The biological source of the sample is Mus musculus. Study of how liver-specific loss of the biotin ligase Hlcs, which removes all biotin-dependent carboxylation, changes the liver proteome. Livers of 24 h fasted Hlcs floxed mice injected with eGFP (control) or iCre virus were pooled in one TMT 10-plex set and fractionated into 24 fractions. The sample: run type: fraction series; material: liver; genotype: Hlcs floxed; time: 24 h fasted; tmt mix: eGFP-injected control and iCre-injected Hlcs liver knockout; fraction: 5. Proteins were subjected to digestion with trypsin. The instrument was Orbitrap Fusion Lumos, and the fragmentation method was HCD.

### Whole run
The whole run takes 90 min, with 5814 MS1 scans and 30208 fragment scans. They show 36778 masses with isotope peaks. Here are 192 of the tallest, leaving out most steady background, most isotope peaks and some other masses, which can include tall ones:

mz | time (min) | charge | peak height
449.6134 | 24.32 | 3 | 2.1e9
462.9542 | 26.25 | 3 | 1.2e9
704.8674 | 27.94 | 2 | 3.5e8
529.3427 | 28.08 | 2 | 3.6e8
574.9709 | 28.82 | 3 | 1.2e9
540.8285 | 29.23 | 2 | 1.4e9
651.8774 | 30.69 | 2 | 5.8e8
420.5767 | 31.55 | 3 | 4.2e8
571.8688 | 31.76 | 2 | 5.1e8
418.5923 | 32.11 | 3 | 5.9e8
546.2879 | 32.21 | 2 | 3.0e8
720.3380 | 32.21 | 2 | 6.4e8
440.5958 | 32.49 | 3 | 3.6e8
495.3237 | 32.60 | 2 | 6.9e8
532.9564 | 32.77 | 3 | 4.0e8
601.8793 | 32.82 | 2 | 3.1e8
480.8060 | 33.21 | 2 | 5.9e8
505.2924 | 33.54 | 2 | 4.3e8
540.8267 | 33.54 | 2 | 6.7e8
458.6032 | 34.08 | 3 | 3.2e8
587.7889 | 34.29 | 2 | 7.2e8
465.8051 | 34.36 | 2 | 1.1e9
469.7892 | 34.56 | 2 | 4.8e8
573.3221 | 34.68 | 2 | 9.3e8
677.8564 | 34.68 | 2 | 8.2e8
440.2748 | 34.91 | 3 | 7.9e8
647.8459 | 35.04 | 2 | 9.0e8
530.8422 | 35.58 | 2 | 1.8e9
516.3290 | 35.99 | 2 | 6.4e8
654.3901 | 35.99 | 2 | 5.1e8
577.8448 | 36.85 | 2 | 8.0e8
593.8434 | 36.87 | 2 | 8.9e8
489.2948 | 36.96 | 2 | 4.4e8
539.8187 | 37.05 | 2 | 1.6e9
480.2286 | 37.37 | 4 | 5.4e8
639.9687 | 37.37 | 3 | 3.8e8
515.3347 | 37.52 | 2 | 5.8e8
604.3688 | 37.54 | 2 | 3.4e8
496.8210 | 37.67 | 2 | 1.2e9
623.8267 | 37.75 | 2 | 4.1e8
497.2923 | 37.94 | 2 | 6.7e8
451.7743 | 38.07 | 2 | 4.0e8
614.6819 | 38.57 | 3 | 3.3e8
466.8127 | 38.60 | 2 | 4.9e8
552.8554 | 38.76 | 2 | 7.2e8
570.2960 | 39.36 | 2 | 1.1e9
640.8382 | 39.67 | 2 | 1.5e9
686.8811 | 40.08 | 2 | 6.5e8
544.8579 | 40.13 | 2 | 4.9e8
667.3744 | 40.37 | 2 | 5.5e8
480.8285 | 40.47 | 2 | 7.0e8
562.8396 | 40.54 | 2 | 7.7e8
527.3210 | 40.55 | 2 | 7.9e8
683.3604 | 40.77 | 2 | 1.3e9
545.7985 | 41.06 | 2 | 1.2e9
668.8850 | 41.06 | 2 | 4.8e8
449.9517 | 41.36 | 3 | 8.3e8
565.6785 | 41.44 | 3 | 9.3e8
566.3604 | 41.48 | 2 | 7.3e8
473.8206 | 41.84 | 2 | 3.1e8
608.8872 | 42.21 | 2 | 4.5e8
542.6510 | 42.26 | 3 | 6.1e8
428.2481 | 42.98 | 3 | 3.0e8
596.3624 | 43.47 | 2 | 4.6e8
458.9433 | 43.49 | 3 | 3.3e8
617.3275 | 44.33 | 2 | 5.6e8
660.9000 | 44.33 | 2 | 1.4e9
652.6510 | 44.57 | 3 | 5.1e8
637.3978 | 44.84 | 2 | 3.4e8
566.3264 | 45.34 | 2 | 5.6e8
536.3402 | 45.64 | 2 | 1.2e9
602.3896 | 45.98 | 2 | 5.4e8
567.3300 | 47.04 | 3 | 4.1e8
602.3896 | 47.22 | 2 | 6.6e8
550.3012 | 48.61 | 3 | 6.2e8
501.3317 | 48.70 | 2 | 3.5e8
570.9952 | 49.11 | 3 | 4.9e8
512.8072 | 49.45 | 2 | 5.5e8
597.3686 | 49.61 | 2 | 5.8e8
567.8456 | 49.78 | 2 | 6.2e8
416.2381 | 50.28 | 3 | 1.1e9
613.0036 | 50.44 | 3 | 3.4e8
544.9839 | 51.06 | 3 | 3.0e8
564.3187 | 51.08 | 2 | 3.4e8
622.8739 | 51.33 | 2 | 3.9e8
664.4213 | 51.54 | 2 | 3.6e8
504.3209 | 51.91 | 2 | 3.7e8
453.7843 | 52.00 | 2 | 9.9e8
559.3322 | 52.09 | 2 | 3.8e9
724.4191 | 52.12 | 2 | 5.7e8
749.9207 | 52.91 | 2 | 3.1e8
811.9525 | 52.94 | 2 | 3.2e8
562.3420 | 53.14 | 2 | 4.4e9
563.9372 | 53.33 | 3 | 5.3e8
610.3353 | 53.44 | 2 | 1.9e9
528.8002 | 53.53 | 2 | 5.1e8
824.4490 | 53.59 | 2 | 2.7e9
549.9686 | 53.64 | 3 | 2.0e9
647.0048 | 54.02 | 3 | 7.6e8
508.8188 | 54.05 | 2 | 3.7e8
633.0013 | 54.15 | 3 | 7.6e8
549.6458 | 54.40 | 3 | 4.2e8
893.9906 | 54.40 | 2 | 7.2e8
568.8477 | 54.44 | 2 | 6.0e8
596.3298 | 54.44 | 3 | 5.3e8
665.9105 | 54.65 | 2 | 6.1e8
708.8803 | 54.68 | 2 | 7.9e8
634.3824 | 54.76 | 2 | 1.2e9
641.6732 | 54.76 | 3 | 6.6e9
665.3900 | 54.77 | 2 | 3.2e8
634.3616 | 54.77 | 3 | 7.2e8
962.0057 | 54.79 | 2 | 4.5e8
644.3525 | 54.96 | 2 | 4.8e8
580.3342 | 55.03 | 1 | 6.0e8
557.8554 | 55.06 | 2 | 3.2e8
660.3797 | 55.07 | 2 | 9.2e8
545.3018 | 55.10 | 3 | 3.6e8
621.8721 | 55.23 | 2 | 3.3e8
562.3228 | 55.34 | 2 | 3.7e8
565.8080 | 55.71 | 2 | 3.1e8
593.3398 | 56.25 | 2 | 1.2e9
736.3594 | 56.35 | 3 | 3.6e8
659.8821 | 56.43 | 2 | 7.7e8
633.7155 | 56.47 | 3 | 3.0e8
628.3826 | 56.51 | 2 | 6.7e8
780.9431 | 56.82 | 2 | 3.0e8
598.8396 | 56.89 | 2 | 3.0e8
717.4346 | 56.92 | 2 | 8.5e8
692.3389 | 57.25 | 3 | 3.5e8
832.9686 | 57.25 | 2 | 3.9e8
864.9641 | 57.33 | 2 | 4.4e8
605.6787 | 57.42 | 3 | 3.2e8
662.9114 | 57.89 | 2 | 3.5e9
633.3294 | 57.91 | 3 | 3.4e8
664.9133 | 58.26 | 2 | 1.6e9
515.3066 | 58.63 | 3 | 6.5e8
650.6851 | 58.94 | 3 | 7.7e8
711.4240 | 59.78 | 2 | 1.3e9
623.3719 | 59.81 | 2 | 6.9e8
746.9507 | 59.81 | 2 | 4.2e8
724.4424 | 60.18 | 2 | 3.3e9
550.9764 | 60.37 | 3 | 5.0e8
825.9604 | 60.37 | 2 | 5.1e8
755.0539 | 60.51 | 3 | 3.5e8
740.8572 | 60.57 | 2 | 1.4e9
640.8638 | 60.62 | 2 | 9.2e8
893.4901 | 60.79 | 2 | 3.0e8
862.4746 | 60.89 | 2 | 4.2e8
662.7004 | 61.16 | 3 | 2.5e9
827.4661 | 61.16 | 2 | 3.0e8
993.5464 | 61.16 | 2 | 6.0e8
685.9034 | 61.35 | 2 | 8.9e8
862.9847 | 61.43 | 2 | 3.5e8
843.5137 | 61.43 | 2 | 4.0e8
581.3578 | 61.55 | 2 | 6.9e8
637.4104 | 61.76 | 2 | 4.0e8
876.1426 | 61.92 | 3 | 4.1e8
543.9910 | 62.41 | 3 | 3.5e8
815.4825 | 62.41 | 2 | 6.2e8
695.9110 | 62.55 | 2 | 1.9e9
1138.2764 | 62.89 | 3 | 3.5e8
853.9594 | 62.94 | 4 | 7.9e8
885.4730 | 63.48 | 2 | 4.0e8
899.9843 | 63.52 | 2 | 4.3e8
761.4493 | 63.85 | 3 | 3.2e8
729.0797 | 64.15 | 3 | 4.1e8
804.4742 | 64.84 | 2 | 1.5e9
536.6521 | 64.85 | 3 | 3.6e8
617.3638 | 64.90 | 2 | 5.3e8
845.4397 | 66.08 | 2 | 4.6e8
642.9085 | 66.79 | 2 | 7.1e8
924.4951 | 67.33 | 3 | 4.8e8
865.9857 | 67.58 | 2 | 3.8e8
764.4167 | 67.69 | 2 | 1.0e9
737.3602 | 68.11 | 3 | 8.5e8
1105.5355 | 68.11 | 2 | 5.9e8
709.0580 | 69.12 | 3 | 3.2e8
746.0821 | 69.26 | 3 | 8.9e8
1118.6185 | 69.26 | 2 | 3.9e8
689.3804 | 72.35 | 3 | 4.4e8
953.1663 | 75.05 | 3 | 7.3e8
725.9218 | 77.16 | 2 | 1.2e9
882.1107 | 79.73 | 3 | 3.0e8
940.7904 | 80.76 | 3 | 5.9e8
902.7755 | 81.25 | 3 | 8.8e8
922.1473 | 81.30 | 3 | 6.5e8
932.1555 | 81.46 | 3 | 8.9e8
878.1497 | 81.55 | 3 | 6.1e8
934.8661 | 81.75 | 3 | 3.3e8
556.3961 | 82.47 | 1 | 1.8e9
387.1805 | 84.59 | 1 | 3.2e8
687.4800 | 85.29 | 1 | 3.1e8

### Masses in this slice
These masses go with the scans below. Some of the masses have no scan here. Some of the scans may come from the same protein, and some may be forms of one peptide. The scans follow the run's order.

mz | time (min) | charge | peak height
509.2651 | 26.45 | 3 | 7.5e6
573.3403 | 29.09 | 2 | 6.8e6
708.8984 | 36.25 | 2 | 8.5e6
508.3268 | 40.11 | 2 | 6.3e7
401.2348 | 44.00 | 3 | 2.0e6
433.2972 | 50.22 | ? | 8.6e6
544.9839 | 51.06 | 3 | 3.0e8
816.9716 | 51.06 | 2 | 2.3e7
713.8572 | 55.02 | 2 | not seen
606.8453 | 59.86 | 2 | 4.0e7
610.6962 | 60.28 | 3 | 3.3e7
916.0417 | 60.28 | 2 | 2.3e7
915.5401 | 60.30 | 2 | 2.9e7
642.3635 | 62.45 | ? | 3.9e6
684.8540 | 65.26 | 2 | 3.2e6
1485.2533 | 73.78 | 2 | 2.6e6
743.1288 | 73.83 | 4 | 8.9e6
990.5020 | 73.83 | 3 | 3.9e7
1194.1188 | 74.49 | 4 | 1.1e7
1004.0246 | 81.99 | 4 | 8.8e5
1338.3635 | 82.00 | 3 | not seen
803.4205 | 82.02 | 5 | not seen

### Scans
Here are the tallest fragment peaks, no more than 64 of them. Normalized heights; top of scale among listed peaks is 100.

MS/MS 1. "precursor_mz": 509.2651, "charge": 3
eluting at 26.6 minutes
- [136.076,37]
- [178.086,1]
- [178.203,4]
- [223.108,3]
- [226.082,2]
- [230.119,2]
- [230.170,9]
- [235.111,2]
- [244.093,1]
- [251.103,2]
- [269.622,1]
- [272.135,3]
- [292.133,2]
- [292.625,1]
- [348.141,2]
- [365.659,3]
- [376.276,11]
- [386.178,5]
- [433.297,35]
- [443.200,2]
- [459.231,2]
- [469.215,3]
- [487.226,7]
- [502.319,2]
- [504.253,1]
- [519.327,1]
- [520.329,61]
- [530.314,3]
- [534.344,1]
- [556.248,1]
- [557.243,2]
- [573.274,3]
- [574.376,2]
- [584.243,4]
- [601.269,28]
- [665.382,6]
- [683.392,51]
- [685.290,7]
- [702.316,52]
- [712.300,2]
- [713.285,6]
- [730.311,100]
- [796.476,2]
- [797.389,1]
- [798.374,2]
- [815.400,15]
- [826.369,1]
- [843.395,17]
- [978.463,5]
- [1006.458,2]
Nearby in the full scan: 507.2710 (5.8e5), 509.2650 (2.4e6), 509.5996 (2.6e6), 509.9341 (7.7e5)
Candidates, best first: {"RDNTNEIYSGK[TMT6plex]": "99%"}
Peak annotations: 730.31 b6 | 520.33 y3 | 702.32 a6 | 683.39 y4 | 136.08 imm. Y | 433.30 y2 | 601.27 b5 | 843.40 b7 | 815.40 a7 | 376.28 y1 | 230.17 whole tag | 487.23 b4 | 713.29 b6-NH3 | 665.38 y4-H2O | 978.46 a8 | 386.18 b3 | 584.24 b5-NH3 | 223.11 YS-CO internal | 365.66 b6++ | 469.22 b4-H2O | 573.27 a5 | 272.14 b2 | 459.23 a4 | 796.48 y5 | 502.32 y3-H2O | 251.10 YS internal | 1006.46 b8 | 292.13 b5-H2O++ | 712.30 b6-H2O | 235.11 b4-H2O++ | 226.08 NE-H2O internal | 244.09 NE internal | 292.63 b5-NH3++ | 826.37 b7-NH3

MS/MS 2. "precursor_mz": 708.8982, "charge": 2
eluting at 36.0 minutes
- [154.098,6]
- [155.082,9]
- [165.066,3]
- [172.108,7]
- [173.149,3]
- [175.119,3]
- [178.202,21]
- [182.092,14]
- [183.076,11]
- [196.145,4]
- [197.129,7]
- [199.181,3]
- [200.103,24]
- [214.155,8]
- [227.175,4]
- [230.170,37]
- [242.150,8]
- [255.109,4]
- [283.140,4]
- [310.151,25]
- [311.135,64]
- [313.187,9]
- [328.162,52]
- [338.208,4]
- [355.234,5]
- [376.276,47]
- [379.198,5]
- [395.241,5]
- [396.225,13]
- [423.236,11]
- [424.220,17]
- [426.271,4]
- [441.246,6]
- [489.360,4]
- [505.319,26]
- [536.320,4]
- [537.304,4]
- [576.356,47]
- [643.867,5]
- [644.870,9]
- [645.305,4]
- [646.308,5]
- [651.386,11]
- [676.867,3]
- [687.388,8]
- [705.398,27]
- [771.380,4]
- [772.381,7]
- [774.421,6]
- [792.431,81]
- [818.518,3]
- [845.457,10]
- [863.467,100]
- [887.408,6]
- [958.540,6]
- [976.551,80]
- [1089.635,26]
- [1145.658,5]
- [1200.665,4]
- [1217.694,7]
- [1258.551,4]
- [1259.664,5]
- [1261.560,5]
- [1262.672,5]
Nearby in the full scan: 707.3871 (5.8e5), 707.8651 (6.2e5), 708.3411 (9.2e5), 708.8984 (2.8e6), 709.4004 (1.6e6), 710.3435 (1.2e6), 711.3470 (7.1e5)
Candidates, best first: {"QAQILASEAEK[TMT6plex]": "99%"}
Peak annotations: 863.47 y6 | 792.43 y5 | 976.55 y7 | 311.14 b3-NH3 | 328.16 b3 | 576.36 y3 | 376.28 y1 | 230.17 whole tag | 705.40 y4 | 505.32 y2 | 1089.64 y8 | 310.15 b3-H2O | 200.10 b2 | 424.22 b4-NH3 | 182.09 b2-H2O | 423.24 b4-H2O | 183.08 b2-NH3 | 845.46 y6-H2O | 644.87 y10++ | 313.19 AQI internal | 214.16 QI-CO internal | 242.15 QI internal | 687.39 y4-H2O | 172.11 a2 | 1217.69 y9 | 774.42 y5-H2O | 958.54 y7-H2O | 441.25 b4 | 355.23 QIL internal | 426.27 AQIL internal | 536.32 b5-H2O | 1200.67 y9-NH3 | 227.18 IL internal | 537.30 b5-NH3 | 199.18 IL-CO internal

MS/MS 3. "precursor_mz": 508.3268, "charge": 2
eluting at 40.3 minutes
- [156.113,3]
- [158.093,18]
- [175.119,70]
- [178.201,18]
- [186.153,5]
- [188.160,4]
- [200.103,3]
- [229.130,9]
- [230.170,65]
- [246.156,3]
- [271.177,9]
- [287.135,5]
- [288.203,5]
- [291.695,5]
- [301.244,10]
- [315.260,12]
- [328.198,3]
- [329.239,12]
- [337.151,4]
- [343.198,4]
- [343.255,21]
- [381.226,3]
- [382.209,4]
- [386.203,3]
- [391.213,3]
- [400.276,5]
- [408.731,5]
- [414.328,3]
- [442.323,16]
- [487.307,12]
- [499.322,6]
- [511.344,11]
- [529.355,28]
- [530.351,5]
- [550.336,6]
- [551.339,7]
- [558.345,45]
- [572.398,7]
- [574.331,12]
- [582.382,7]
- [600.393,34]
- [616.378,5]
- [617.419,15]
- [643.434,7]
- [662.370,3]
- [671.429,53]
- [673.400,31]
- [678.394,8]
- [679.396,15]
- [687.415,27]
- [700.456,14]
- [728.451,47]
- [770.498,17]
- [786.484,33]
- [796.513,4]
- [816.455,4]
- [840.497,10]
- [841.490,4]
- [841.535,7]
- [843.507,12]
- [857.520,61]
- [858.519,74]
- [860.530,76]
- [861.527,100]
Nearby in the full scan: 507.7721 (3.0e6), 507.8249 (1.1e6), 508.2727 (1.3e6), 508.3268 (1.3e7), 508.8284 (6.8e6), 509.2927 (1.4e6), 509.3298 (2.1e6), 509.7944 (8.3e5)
Candidates, best first: {"[TMT6plex]-VASALVAR": "95%"}
Peak annotations: 175.12 y1 | 230.17 whole tag | 671.43 b5 | 558.35 b4 | 687.42 y7 | 158.09 y1-NH3 | 770.50 b6 | 487.31 b3 | 329.24 b1 | 301.24 a1 | 229.13 y2-NH3 | 841.54 b7 | 643.43 a5 | 499.32 precursor-H2O++ | 616.38 y6 | 400.28 b2 | 530.35 a4 | 343.20 ASAL internal | 246.16 y2 | 328.20 y3-NH3
Likely co-fragmented peptide: [TMT6plex]-LVSAQIR, 2+, precursor 508.33. Ions: 288.20 y2 | 442.32 b2 | 529.36 b3 | 574.33 y5 | 600.39 b4 | 673.40 y6 | 728.45 b5

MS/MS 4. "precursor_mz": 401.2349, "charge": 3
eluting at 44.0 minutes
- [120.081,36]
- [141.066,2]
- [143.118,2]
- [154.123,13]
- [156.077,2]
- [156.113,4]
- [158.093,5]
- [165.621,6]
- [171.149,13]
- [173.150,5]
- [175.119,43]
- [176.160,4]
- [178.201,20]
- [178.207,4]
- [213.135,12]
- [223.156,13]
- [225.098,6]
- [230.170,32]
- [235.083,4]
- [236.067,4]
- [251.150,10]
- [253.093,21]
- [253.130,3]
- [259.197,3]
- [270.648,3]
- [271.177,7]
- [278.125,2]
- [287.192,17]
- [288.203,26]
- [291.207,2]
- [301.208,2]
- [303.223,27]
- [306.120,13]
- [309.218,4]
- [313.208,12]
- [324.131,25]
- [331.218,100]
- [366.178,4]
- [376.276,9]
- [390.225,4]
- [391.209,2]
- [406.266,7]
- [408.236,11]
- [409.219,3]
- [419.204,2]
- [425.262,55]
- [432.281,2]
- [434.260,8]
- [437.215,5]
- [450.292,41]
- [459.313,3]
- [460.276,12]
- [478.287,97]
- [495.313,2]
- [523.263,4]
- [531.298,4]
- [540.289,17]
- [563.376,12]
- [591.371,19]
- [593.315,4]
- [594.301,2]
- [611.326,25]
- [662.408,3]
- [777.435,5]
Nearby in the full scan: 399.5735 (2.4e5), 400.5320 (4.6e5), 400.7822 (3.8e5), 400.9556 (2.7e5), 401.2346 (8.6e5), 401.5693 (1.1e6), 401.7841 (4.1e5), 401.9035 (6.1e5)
Candidates, best first: {"[TMT6plex]-TFIADHIR": "99%"}
Peak annotations: 331.22 b1 | 478.29 b2 | 425.26 y3 | 175.12 y1 | 450.29 a2 | 120.08 imm. F | 230.17 whole tag | 303.22 a1 | 288.20 y2 | 324.13 ADH internal | 611.33 y5 | 253.09 DH internal | 591.37 b3 | 540.29 y4 | 223.16 HI-CO internal | 213.14 y3++ | 460.28 b2-H2O | 563.38 a3 | 408.24 y3-NH3 | 251.15 HI internal | 271.18 y2-NH3 | 225.10 DH-CO internal | 777.44 b5 | 158.09 y1-NH3 | 437.22 IADH internal | 593.32 y5-H2O | 523.26 y4-NH3 | 366.18 DHI internal | 270.65 y4++ | 662.41 b4 | 594.30 y5-NH3

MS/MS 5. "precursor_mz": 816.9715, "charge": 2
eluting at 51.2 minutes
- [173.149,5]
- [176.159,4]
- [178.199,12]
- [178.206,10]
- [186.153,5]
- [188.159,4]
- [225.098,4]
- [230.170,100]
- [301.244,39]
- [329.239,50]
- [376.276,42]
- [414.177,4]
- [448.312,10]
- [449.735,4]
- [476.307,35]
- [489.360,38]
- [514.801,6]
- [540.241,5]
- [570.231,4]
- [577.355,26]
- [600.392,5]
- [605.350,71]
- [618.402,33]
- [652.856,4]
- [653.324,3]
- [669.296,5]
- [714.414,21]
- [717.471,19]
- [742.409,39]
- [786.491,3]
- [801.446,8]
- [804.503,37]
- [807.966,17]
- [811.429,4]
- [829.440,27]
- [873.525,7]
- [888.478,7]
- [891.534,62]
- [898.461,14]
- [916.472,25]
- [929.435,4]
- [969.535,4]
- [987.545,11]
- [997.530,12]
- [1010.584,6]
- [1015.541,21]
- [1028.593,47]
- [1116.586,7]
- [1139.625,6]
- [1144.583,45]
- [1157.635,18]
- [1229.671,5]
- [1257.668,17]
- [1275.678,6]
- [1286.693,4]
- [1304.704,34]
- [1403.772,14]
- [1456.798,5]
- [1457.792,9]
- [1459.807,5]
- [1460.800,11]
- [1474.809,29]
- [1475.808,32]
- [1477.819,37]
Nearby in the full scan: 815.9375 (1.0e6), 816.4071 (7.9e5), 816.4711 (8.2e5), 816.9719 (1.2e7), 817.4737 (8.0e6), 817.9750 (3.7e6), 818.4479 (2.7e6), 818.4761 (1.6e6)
Candidates, best first: {"[TMT6plex]-VFEHSSVELK[TMT6plex]": "99%"}
Peak annotations: 230.17 whole tag | 605.35 b3 | 891.53 y6 | 329.24 b1 | 1028.59 y7 | 1144.58 b8 | 376.28 y1 | 301.24 a1 | 742.41 b4 | 489.36 y2 | 804.50 y5 | 476.31 b2 | 1304.70 y9 | 618.40 y3 | 829.44 b5 | 577.36 a3 | 916.47 b6 | 1015.54 b7 | 714.41 a4 | 717.47 y4 | 1157.64 y8 | 807.97 precursor-H2O++ | 1257.67 b9 | 898.46 b6-H2O | 997.53 b7-H2O | 987.55 a7 | 448.31 a2 | 801.45 a5 | 888.48 a6 | 1116.59 a8 | 873.53 y6-H2O | 1139.63 y8-H2O | 514.80 y7++ | 1010.58 y7-H2O | 600.39 y3-H2O | 1229.67 a9 | 811.43 b5-H2O | 414.18 FEH internal | 652.86 y9++ | 225.10 HS internal | 1286.69 y9-H2O | 449.74 b6-H2O++ | 786.49 y5-H2O

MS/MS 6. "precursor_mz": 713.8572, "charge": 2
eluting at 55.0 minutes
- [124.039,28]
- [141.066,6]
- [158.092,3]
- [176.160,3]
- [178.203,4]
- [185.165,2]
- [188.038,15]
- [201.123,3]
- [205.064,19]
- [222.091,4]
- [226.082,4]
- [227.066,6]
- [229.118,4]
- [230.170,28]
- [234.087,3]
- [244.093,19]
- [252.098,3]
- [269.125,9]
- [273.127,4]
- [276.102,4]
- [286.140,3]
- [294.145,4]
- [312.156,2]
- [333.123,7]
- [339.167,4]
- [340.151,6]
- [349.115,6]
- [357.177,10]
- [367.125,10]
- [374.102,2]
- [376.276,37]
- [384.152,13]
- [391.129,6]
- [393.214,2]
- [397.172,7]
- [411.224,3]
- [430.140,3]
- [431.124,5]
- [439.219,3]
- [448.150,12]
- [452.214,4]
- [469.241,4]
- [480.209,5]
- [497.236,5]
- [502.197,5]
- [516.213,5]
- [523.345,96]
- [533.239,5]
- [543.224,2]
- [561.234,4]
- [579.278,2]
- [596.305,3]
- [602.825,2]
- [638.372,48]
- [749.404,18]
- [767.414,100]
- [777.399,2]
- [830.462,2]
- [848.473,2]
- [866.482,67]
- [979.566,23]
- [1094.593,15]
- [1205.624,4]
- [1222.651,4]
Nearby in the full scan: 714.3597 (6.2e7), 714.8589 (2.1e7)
Candidates, best first: {"GM[Oxidation]QDLVEDFK[TMT6plex]": "99%"}
Peak annotations: 767.41 y4 | 523.35 y2 | 866.48 y5 | 638.37 y3 | 376.28 y1 | 230.17 whole tag | 979.57 y6 | 244.09 QD internal | 205.06 b2 | 749.40 y4-H2O | 1094.59 y7 | 384.15 b4-CH4SO | 448.15 b4 | 357.18 QDL internal | 269.13 b3-CH4SO | 333.12 b3 | 141.07 b2-CH4SO | 391.13 M[Oxidation]QD internal | 533.24 a5 | 431.12 b4-NH3 | 497.24 b5-CH4SO | 229.12 DL internal | 276.10 M[Oxidation]Q internal | 561.23 b5 | 1205.62 y8-NH3 | 1222.65 y8 | 201.12 DL-CO internal | 430.14 b4-H2O | 596.31 b6-CH4SO | 848.47 y5-H2O | 543.22 b5-H2O | 602.83 y8-H2O++

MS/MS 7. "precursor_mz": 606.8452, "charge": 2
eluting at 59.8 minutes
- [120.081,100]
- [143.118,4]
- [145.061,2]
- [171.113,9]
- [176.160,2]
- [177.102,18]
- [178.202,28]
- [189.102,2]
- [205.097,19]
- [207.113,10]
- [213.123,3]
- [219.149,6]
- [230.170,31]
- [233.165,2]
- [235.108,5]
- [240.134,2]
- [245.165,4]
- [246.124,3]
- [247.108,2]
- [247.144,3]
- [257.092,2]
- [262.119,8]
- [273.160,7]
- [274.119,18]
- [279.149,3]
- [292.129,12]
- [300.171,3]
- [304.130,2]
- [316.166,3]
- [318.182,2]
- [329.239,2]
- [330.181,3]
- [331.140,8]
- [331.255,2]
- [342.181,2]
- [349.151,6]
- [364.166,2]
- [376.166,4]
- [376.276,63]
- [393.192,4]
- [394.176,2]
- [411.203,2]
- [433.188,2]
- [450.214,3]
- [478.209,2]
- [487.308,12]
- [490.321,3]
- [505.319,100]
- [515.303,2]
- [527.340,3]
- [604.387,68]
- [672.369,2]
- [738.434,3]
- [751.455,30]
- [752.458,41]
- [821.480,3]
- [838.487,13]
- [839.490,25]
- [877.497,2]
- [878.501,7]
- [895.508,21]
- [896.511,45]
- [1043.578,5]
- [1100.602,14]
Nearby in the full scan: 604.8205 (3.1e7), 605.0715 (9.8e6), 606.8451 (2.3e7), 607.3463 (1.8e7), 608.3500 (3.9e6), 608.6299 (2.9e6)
Candidates, best first: {"IGFGSFVEK[TMT6plex]": "98%"}
Peak annotations: 120.08 imm. F | 505.32 y2 | 604.39 y3 | 376.28 y1 | 230.17 whole tag | 751.46 y4 | 895.51 y6 | 205.10 GF internal | 274.12 FGS-H2O internal | 177.10 GF-CO internal | 838.49 y5 | 487.31 y2-H2O | 292.13 FGS internal | 207.11 SF-CO internal | 171.11 b2 | 262.12 GFG internal | 349.15 GFGS internal | 219.15 FV-CO internal | 235.11 SF internal | 143.12 a2 | 300.17 b3-H2O | 247.14 FV internal | 145.06 GS internal | 318.18 b3 | 877.50 y6-H2O

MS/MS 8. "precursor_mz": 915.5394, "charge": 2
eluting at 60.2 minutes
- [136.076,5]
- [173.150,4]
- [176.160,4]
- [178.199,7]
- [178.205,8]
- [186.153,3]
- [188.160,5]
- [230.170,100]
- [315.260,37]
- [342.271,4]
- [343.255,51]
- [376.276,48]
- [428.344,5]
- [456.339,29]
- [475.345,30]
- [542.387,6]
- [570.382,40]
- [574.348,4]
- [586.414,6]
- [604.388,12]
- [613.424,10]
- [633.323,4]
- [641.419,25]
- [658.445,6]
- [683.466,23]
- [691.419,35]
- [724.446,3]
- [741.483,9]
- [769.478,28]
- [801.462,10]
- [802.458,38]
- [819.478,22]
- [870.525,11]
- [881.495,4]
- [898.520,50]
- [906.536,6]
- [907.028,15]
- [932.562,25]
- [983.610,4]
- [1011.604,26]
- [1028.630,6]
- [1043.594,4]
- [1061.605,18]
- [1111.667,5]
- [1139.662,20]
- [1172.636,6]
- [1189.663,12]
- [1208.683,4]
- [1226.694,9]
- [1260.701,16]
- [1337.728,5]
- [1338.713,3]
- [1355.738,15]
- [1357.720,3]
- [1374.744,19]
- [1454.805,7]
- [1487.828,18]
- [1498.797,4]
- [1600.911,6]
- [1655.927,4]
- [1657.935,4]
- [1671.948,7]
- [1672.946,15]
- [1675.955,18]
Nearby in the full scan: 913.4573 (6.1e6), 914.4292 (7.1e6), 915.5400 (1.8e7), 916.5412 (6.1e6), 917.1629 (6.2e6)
Candidates, best first: {"[TMT6plex]-ILNAQELQSEVK[TMT6plex]": "99%"}
Peak annotations: 230.17 whole tag | 343.26 b1 | 898.52 b6 | 376.28 y1 | 570.38 b3 | 802.46 y5-NH3 | 315.26 a1 | 691.42 y4 | 475.35 y2 | 456.34 b2 | 769.48 b5 | 1011.60 b7 | 932.56 y6 | 641.42 b4 | 819.48 y5 | 1139.66 b8 | 1374.74 y10 | 1061.61 y7 | 1487.83 y11 | 1260.70 y9 | 907.03 precursor-NH3++ | 1355.74 b10 | 1189.66 y8 | 604.39 y3 | 870.53 a6 | 801.46 y5-H2O | 613.42 a4 | 1226.69 b9 | 741.48 a5 | 1454.81 b11 | 1172.64 y8-NH3 | 906.54 precursor-H2O++ | 542.39 a3 | 1337.73 b10-H2O | 428.34 a2 | 1111.67 a8 | 1043.59 y7-H2O | 983.61 a7 | 881.50 b6-NH3 | 1208.68 b9-H2O | 1338.71 b10-NH3 | 1357.72 y10-NH3

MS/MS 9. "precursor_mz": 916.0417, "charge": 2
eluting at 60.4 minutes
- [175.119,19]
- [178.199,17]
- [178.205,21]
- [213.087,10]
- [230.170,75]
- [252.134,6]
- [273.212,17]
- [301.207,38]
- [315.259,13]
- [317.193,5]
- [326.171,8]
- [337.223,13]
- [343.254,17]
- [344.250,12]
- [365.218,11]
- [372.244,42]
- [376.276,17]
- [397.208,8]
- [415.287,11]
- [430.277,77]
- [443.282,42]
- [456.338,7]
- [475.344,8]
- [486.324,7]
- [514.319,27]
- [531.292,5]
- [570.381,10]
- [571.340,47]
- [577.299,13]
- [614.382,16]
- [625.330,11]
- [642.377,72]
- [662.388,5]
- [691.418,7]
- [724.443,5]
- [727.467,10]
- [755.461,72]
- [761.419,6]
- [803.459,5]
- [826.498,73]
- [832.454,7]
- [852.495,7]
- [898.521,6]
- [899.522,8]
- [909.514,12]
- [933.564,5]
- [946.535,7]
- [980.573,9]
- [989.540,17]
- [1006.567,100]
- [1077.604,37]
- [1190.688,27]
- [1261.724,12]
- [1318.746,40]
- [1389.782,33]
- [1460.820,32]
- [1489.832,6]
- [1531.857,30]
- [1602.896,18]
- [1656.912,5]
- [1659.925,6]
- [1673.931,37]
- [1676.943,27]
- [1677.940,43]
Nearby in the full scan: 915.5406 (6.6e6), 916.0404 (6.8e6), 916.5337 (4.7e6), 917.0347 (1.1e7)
Candidates, best first: {"[TMT6plex]-ILNAQELQSEVK[TMT6plex] picked at isotope +1": "70%"}
Peak annotations: 230.17 whole tag | 376.28 y1 | 343.25 b1 | 315.26 a1 | 570.38 b3 | 899.52 b6 13C | 475.34 y2 | 691.42 y4 | 456.34 b2 | 898.52 b6

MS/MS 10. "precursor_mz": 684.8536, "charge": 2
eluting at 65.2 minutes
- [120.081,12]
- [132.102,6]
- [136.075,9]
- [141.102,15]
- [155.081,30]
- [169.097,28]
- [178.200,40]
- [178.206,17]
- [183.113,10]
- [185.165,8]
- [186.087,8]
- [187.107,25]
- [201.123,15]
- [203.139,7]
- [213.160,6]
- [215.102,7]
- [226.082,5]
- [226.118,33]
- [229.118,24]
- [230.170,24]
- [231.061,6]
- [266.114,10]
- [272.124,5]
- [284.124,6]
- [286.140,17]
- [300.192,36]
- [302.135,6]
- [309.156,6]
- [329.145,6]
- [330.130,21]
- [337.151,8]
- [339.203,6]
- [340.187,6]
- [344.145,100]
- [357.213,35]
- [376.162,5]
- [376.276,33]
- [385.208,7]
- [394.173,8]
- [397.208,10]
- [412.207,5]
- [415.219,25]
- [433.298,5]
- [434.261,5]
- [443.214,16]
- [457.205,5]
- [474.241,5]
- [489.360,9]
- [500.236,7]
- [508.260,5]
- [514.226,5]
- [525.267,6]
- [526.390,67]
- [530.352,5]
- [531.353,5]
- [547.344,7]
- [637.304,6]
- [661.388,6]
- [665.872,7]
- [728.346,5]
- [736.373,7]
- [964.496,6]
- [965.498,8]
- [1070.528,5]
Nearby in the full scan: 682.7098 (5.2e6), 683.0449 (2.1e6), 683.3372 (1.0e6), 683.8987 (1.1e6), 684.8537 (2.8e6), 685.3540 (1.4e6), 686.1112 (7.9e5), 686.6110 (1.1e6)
Candidates, best first: {"LDDVLGDVGQGPAL": "99%"}
Peak annotations: 344.15 b3 | 300.19 y3 | 357.21 y4 | 226.12 GPA internal | 415.22 a4 | 229.12 b2 | 330.13 DDV internal | 286.14 LGD internal | 443.21 b4 | 201.12 a2 | 385.21 DVLG internal | 203.14 y2 | 132.10 y1 | 525.27 y6-NH3 | 329.15 GDVG internal | 339.20 y4-H2O | 272.12 GDV internal | 728.35 b7

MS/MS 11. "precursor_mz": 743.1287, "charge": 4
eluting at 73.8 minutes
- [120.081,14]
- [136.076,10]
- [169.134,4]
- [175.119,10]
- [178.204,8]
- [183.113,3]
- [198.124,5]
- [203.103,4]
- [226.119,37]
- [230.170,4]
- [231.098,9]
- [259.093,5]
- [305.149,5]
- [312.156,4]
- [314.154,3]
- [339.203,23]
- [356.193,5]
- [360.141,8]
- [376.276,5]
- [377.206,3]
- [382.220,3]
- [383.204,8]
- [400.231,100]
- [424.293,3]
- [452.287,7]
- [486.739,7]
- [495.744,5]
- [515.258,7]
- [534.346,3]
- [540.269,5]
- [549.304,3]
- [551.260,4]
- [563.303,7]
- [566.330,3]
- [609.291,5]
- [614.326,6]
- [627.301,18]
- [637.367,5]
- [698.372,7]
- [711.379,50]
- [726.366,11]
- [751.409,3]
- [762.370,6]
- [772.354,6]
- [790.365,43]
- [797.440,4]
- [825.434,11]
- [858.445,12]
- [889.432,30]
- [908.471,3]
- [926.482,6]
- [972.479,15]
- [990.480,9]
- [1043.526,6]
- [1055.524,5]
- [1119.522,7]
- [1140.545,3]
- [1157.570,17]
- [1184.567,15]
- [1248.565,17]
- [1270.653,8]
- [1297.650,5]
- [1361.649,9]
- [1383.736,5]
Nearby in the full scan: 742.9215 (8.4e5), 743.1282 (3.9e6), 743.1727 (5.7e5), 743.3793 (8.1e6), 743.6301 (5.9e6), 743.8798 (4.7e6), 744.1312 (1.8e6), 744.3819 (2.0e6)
Candidates, best first: {"[TMT6plex]-M[Oxidation]YSYVTEELPQLINANFPVDPQR": "99%"}
Peak annotations: 400.23 y3 | 711.38 y6 | 790.37 b4 | 226.12 PQ internal | 889.43 b5 | 339.20 LPQ internal | 627.30 b3 | 1157.57 y10 | 1248.57 b8 | 1184.57 b8-CH4SO | 120.08 imm. F | 858.45 y7 | 726.37 b4-CH4SO | 825.43 b5-CH4SO | 136.08 imm. Y | 175.12 y1 | 231.10 TE internal | 1361.65 b9 | 990.48 b6 | 1270.65 y11 | 360.14 TEE internal | 383.20 y3-NH3 | 452.29 LPQL internal | 1119.52 b7 | 563.30 b3-CH4SO | 515.26 y4 | 926.48 b6-CH4SO | 614.33 y5 | 772.35 b4-H2O | 762.37 a4 | 1043.53 y9 | 1055.52 b7-CH4SO | 609.29 b3-H2O | 1297.65 b9-CH4SO | 198.12 PQ-CO internal | 540.27 b2 | 637.37 PQLINA internal | 356.19 y6++ | 1383.74 y12 | 259.09 EE internal | 203.10 TE-CO internal | 312.16 PVD internal | 230.17 whole tag | 1140.55 y10-NH3 | 377.21 b1 | 566.33 PQLIN internal | 382.22 y3-H2O

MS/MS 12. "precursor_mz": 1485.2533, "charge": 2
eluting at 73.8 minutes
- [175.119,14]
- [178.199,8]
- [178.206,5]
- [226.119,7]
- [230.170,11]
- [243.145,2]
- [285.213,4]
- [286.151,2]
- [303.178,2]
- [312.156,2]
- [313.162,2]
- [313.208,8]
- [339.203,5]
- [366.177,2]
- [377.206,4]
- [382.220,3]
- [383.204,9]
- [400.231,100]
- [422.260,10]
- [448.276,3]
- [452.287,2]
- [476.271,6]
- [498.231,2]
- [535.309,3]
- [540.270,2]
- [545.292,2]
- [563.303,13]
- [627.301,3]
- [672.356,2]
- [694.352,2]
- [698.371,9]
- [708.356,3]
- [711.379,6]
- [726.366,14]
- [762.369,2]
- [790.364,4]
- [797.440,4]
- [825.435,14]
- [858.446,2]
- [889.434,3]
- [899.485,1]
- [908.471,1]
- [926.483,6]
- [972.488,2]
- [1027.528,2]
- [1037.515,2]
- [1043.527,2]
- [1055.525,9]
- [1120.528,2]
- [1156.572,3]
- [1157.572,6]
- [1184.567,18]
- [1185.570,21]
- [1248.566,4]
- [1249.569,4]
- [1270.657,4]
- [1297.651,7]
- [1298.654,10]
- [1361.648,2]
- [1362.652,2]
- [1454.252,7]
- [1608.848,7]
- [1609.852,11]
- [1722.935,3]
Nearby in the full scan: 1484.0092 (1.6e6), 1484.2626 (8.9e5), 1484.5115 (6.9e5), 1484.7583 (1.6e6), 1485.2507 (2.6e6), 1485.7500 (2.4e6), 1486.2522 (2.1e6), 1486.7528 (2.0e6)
Same neutral mass as scan 11, at another charge and at about the same time. Shared peaks include that scan's b9, y1, y3, y6, y7, y9, y10 and y11.
Candidates, best first: {"[TMT6plex]-M[Oxidation]YSYVTEELPQLINANFPVDPQR": "99%"}
Peak annotations: 400.23 y3 | 1185.57 b8-CH4SO 13C | 1184.57 b8-CH4SO | 726.37 b4-CH4SO | 175.12 y1 | 825.44 b5-CH4SO | 563.30 b3-CH4SO | 230.17 whole tag | 1609.85 y14 13C | 1298.65 b9-CH4SO 13C | 1055.53 b7-CH4SO | 383.20 y3-NH3 | 226.12 PQ internal | 1297.65 b9-CH4SO | 1608.85 y14 | 926.48 b6-CH4SO | 711.38 y6 | 476.27 b2-CH4SO | 1157.57 y10 | 339.20 LPQ internal | 1270.66 y11 | 377.21 b1 | 1249.57 b8 13C | 790.36 b4 | 1248.57 b8 | 382.22 y3-H2O | 889.43 b5 | 627.30 b3 | 858.45 y7 | 498.23 y4-NH3 | 286.15 y2-NH3 | 1043.53 y9 | 1362.65 b9 13C | 694.35 y6-NH3 | 312.16 PVD internal | 762.37 a4 | 972.49 y8 | 1361.65 b9 | 303.18 y2 | 540.27 b2 | 452.29 LPQL internal

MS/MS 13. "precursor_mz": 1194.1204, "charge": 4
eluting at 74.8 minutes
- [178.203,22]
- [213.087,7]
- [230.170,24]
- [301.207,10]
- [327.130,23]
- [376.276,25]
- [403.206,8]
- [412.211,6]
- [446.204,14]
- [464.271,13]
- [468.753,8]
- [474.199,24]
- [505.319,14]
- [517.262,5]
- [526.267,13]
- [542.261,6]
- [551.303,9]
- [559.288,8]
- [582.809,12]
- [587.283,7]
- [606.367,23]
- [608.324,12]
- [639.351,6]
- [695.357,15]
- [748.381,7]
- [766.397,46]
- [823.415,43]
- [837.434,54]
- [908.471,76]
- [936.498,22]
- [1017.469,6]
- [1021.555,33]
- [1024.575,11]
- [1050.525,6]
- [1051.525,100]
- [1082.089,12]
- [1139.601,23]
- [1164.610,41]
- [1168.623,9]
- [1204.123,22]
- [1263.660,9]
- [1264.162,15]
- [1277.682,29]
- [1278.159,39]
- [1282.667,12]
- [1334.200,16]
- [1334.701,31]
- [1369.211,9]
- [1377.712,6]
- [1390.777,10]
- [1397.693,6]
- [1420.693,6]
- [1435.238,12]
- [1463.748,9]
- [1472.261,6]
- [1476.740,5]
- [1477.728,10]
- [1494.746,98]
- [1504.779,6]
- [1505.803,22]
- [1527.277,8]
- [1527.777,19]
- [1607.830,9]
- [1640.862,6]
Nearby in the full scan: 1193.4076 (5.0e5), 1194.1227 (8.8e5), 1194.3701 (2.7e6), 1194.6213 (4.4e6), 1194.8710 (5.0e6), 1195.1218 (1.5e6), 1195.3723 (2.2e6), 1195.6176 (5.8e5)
Candidates, best first: {"[TMT6plex]-AYSGSQIDILIDQGK[TMT6plex]DDEFLSNGQLLPDNFIAAC[Carbamidomethyl]TEK[TMT6plex]": "99%"}
Peak annotations: 1051.53 b8 | 1494.75 y11 | 908.47 y6 | 837.43 y5 | 766.40 y4 | 823.42 b6 | 1164.61 b9 | 1021.56 y7 | 1334.70 b20++ 13C | 376.28 y1 | 230.17 whole tag | 474.20 PDNF internal | 1139.60 b17++ | 606.37 y3 | 327.13 PDN internal | 1505.80 b12 | 1204.12 b18++ | 936.50 b7 | 1527.78 b24++ 13C | 1334.20 b20++ | 695.36 b5 | 505.32 y2 | 464.27 b2 | 1082.09 b16++ | 608.32 b4 | 1282.67 y9 | 1024.58 b15++ | 1477.73 y11-NH3 | 301.21 b1 | 1390.78 b11 | 1168.62 y8 | 1607.83 y12 | 1369.21 b21-NH3++ | 551.30 b3 | 1527.28 b24++ | 587.28 PDNFI internal | 213.09 PD internal | 748.38 y4-H2O | 1397.69 y10 | 1377.71 b21++ | 1476.74 y11-H2O

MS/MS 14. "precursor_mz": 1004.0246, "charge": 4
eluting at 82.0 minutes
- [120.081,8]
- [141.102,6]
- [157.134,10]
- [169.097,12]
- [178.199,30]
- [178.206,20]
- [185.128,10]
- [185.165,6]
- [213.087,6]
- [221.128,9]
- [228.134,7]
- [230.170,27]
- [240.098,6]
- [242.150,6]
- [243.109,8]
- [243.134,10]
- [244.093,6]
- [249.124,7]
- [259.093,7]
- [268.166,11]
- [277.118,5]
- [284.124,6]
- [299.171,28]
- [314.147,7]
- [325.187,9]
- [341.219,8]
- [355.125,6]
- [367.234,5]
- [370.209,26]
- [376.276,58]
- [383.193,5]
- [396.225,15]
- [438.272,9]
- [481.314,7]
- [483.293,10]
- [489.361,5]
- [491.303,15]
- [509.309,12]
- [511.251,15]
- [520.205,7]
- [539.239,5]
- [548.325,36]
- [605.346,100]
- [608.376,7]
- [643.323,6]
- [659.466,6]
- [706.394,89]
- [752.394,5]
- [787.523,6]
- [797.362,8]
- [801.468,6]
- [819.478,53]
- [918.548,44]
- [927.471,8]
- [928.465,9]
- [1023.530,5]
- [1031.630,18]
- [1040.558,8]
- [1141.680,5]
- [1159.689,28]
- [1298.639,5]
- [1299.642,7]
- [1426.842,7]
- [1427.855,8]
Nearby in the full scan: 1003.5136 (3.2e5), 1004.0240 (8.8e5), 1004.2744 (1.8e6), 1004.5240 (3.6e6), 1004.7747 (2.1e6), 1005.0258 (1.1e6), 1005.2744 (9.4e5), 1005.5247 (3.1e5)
Candidates, best first: {"ALNALC[Carbamidomethyl]NGLIEELNQALETFEQDPAVGAIVLTGGDK[TMT6plex]": "99%"}
Peak annotations: 605.35 y4 | 706.39 y5 | 376.28 y1 | 819.48 y6 | 918.55 y7 | 548.33 y3 | 299.17 b3 | 1159.69 y10 | 230.17 whole tag | 370.21 b4 | 1031.63 y8 | 491.30 y2 | 396.23 PAVGA internal | 509.31 PAVGAI internal | 169.10 PA internal | 268.17 PAV internal | 243.13 IE internal | 157.13 a2 | 185.13 b2 | 483.29 b5 | 221.13 TF-CO internal | 325.19 PAVG internal | 927.47 b9 | 797.36 b8-NH3 | 1427.86 y13 13C | 341.22 VGAI internal | 243.11 NQ internal | 1040.56 b10 | 120.08 imm. F | 314.15 NQA internal | 228.13 LN internal | 1299.64 b12 13C | 1426.84 y13 | 520.21 FEQD internal | 259.09 EE internal | 249.12 TF internal | 141.10 PA-CO internal | 284.12 DPA internal | 643.32 b6 | 801.47 y6-H2O | 244.09 QD internal | 242.15 GAI internal | 213.09 DP internal | 277.12 FE internal | 1298.64 b12 | 1023.53 b10-NH3 | 383.19 DPAV internal | 1141.68 y10-H2O

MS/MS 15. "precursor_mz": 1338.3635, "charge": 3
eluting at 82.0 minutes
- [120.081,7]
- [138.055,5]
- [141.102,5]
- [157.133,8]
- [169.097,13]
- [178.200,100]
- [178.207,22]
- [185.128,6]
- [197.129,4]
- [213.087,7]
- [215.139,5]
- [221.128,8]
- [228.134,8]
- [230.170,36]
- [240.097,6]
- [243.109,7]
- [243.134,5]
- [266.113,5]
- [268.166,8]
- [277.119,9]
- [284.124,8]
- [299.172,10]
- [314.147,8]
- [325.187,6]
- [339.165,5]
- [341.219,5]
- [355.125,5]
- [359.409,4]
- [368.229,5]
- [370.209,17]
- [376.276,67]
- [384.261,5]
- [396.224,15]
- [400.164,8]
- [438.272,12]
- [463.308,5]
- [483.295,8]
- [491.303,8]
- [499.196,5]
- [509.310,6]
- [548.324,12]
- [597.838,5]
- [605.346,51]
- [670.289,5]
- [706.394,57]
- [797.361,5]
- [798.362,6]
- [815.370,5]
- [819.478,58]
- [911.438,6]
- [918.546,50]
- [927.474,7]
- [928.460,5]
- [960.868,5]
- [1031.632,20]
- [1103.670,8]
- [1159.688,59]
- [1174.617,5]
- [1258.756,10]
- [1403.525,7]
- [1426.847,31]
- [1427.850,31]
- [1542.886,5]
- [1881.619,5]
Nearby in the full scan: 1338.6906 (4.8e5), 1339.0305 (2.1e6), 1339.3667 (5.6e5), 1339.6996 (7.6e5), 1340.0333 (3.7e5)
The same neutral mass as scan 14, in a different charge state and at about the same time. Shared peaks include that scan's y3, y4, y5, y6, y7, y8, y10 and y13.
Candidates, best first: {"ALNALC[Carbamidomethyl]NGLIEELNQALETFEQDPAVGAIVLTGGDK[TMT6plex]": "90%"}
Peak annotations: 376.28 y1 | 1159.69 y10 | 819.48 y6 | 706.39 y5 | 605.35 y4 | 918.55 y7 | 230.17 whole tag | 1427.85 y13 13C | 1426.85 y13 | 1031.63 y8 | 370.21 b4 | 396.22 PAVGA internal | 169.10 PA internal | 548.32 y3 | 299.17 b3 | 1258.76 y11 | 277.12 FE internal | 228.13 LN internal | 483.30 b5 | 284.12 DPA internal | 491.30 y2 | 314.15 NQA internal | 268.17 PAV internal | 157.13 a2 | 927.47 b9 | 120.08 imm. F | 243.11 NQ internal | 213.09 DP internal | 509.31 PAVGAI internal | 185.13 b2 | 325.19 PAVG internal | 797.36 b8-NH3 | 141.10 PA-CO internal | 341.22 VGAI internal | 215.14 LT internal | 243.13 IE internal | 197.13 LT-H2O internal

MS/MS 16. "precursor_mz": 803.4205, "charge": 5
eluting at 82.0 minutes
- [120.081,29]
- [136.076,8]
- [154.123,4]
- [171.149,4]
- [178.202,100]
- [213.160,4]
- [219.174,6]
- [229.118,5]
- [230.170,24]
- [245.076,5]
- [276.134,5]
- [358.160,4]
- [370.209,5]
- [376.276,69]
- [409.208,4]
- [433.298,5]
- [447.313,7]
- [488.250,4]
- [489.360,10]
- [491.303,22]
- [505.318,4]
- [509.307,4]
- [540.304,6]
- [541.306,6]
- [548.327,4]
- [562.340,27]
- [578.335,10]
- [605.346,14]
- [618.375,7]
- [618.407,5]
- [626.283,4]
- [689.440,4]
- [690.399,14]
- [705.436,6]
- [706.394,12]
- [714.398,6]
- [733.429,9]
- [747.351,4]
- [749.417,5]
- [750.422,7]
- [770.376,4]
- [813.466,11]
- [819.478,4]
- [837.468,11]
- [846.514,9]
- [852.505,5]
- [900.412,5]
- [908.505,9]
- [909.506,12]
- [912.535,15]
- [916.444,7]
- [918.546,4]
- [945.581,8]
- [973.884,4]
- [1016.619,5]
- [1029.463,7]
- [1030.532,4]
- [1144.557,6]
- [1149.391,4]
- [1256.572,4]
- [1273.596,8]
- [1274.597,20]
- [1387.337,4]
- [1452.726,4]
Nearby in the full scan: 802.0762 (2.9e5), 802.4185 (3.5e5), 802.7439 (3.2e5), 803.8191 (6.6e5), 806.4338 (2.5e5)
The same neutral mass as scan 15, in a different charge state and at about the same time. The peaks in common include scan 15's b4, y1, y2, y3, y4, y5, y6 and y7.
Candidates, best first: {"ALNALC[Carbamidomethyl]NGLIEELNQALETFEQDPAVGAIVLTGGDK[TMT6plex]": "60%"}
Peak annotations: 376.28 y1 | 120.08 imm. F | 230.17 whole tag | 491.30 y2 | 605.35 y4 | 706.39 y5 | 370.21 b4 | 509.31 PAVGAI internal | 918.55 y7 | 819.48 y6 | 548.33 y3

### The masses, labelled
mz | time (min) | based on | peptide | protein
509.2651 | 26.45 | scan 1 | RDNTNEIYSGK[TMT6plex] | Itgb1
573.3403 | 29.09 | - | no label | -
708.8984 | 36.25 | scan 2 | QAQILASEAEK[TMT6plex] | Stoml2
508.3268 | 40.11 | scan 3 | [TMT6plex]-VASALVAR | Sepsecs
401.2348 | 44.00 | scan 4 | [TMT6plex]-TFIADHIR | Esd
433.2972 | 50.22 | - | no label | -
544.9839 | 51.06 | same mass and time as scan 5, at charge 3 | [TMT6plex]-VFEHSSVELK[TMT6plex] | Esd
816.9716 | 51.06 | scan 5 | [TMT6plex]-VFEHSSVELK[TMT6plex] | Esd
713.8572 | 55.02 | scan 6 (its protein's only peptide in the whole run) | GM[Oxidation]QDLVEDFK[TMT6plex] | KRT6A of Homo sapiens (or a close relative), a contaminant (rests on one peptide)
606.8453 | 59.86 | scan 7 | IGFGSFVEK[TMT6plex] | Itgb1 (or a close relative)
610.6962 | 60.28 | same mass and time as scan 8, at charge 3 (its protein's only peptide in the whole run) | [TMT6plex]-ILNAQELQSEVK[TMT6plex] | Tdo2 (rests on one peptide)
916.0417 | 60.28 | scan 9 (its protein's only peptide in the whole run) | [TMT6plex]-ILNAQELQSEVK[TMT6plex] picked at isotope +1 (uncertain) | Tdo2, if the peptide is right (rests on one peptide)
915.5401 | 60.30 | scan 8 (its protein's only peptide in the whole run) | [TMT6plex]-ILNAQELQSEVK[TMT6plex] | Tdo2 (rests on one peptide)
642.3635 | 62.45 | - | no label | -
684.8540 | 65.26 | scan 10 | LDDVLGDVGQGPAL | Sepsecs
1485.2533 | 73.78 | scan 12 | [TMT6plex]-M[Oxidation]YSYVTEELPQLINANFPVDPQR | Esd
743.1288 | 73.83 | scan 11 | [TMT6plex]-M[Oxidation]YSYVTEELPQLINANFPVDPQR | Esd
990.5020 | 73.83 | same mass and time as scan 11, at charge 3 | [TMT6plex]-M[Oxidation]YSYVTEELPQLINANFPVDPQR | Esd
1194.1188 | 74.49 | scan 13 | [TMT6plex]-AYSGSQIDILIDQGK[TMT6plex]DDEFLSNGQLLPDNFIAAC[Carbamidomethyl]TEK[TMT6plex] | Esd
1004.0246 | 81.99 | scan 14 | ALNALC[Carbamidomethyl]NGLIEELNQALETFEQDPAVGAIVLTGGDK[TMT6plex] | Echs1
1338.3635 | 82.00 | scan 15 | ALNALC[Carbamidomethyl]NGLIEELNQALETFEQDPAVGAIVLTGGDK[TMT6plex] | Echs1
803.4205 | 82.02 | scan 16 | ALNALC[Carbamidomethyl]NGLIEELNQALETFEQDPAVGAIVLTGGDK[TMT6plex] (uncertain) | Echs1, if the peptide is right

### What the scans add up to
- Scans 1 and 7: 2 peptides of Integrin beta-1 (Itgb1, P09055). These scans cover residues 182-190 and 541-551 of its 798 residues. 1 of the peptides could also come from a close relative.
- Scans 3 and 10: 2 peptides of O-phosphoseryl-tRNA(Sec) selenium transferase (Sepsecs, Q6P6M7). These scans cover residues 79-86 and 491-504 of its 504 residues.
- Scans 4, 5, 11, 12 and 13: 4 peptides of S-formylglutathione hydrolase (Esd, Q9R0P3). These scans cover residues 18-27, 120-142, 210-246 and 267-274 of its 282 residues.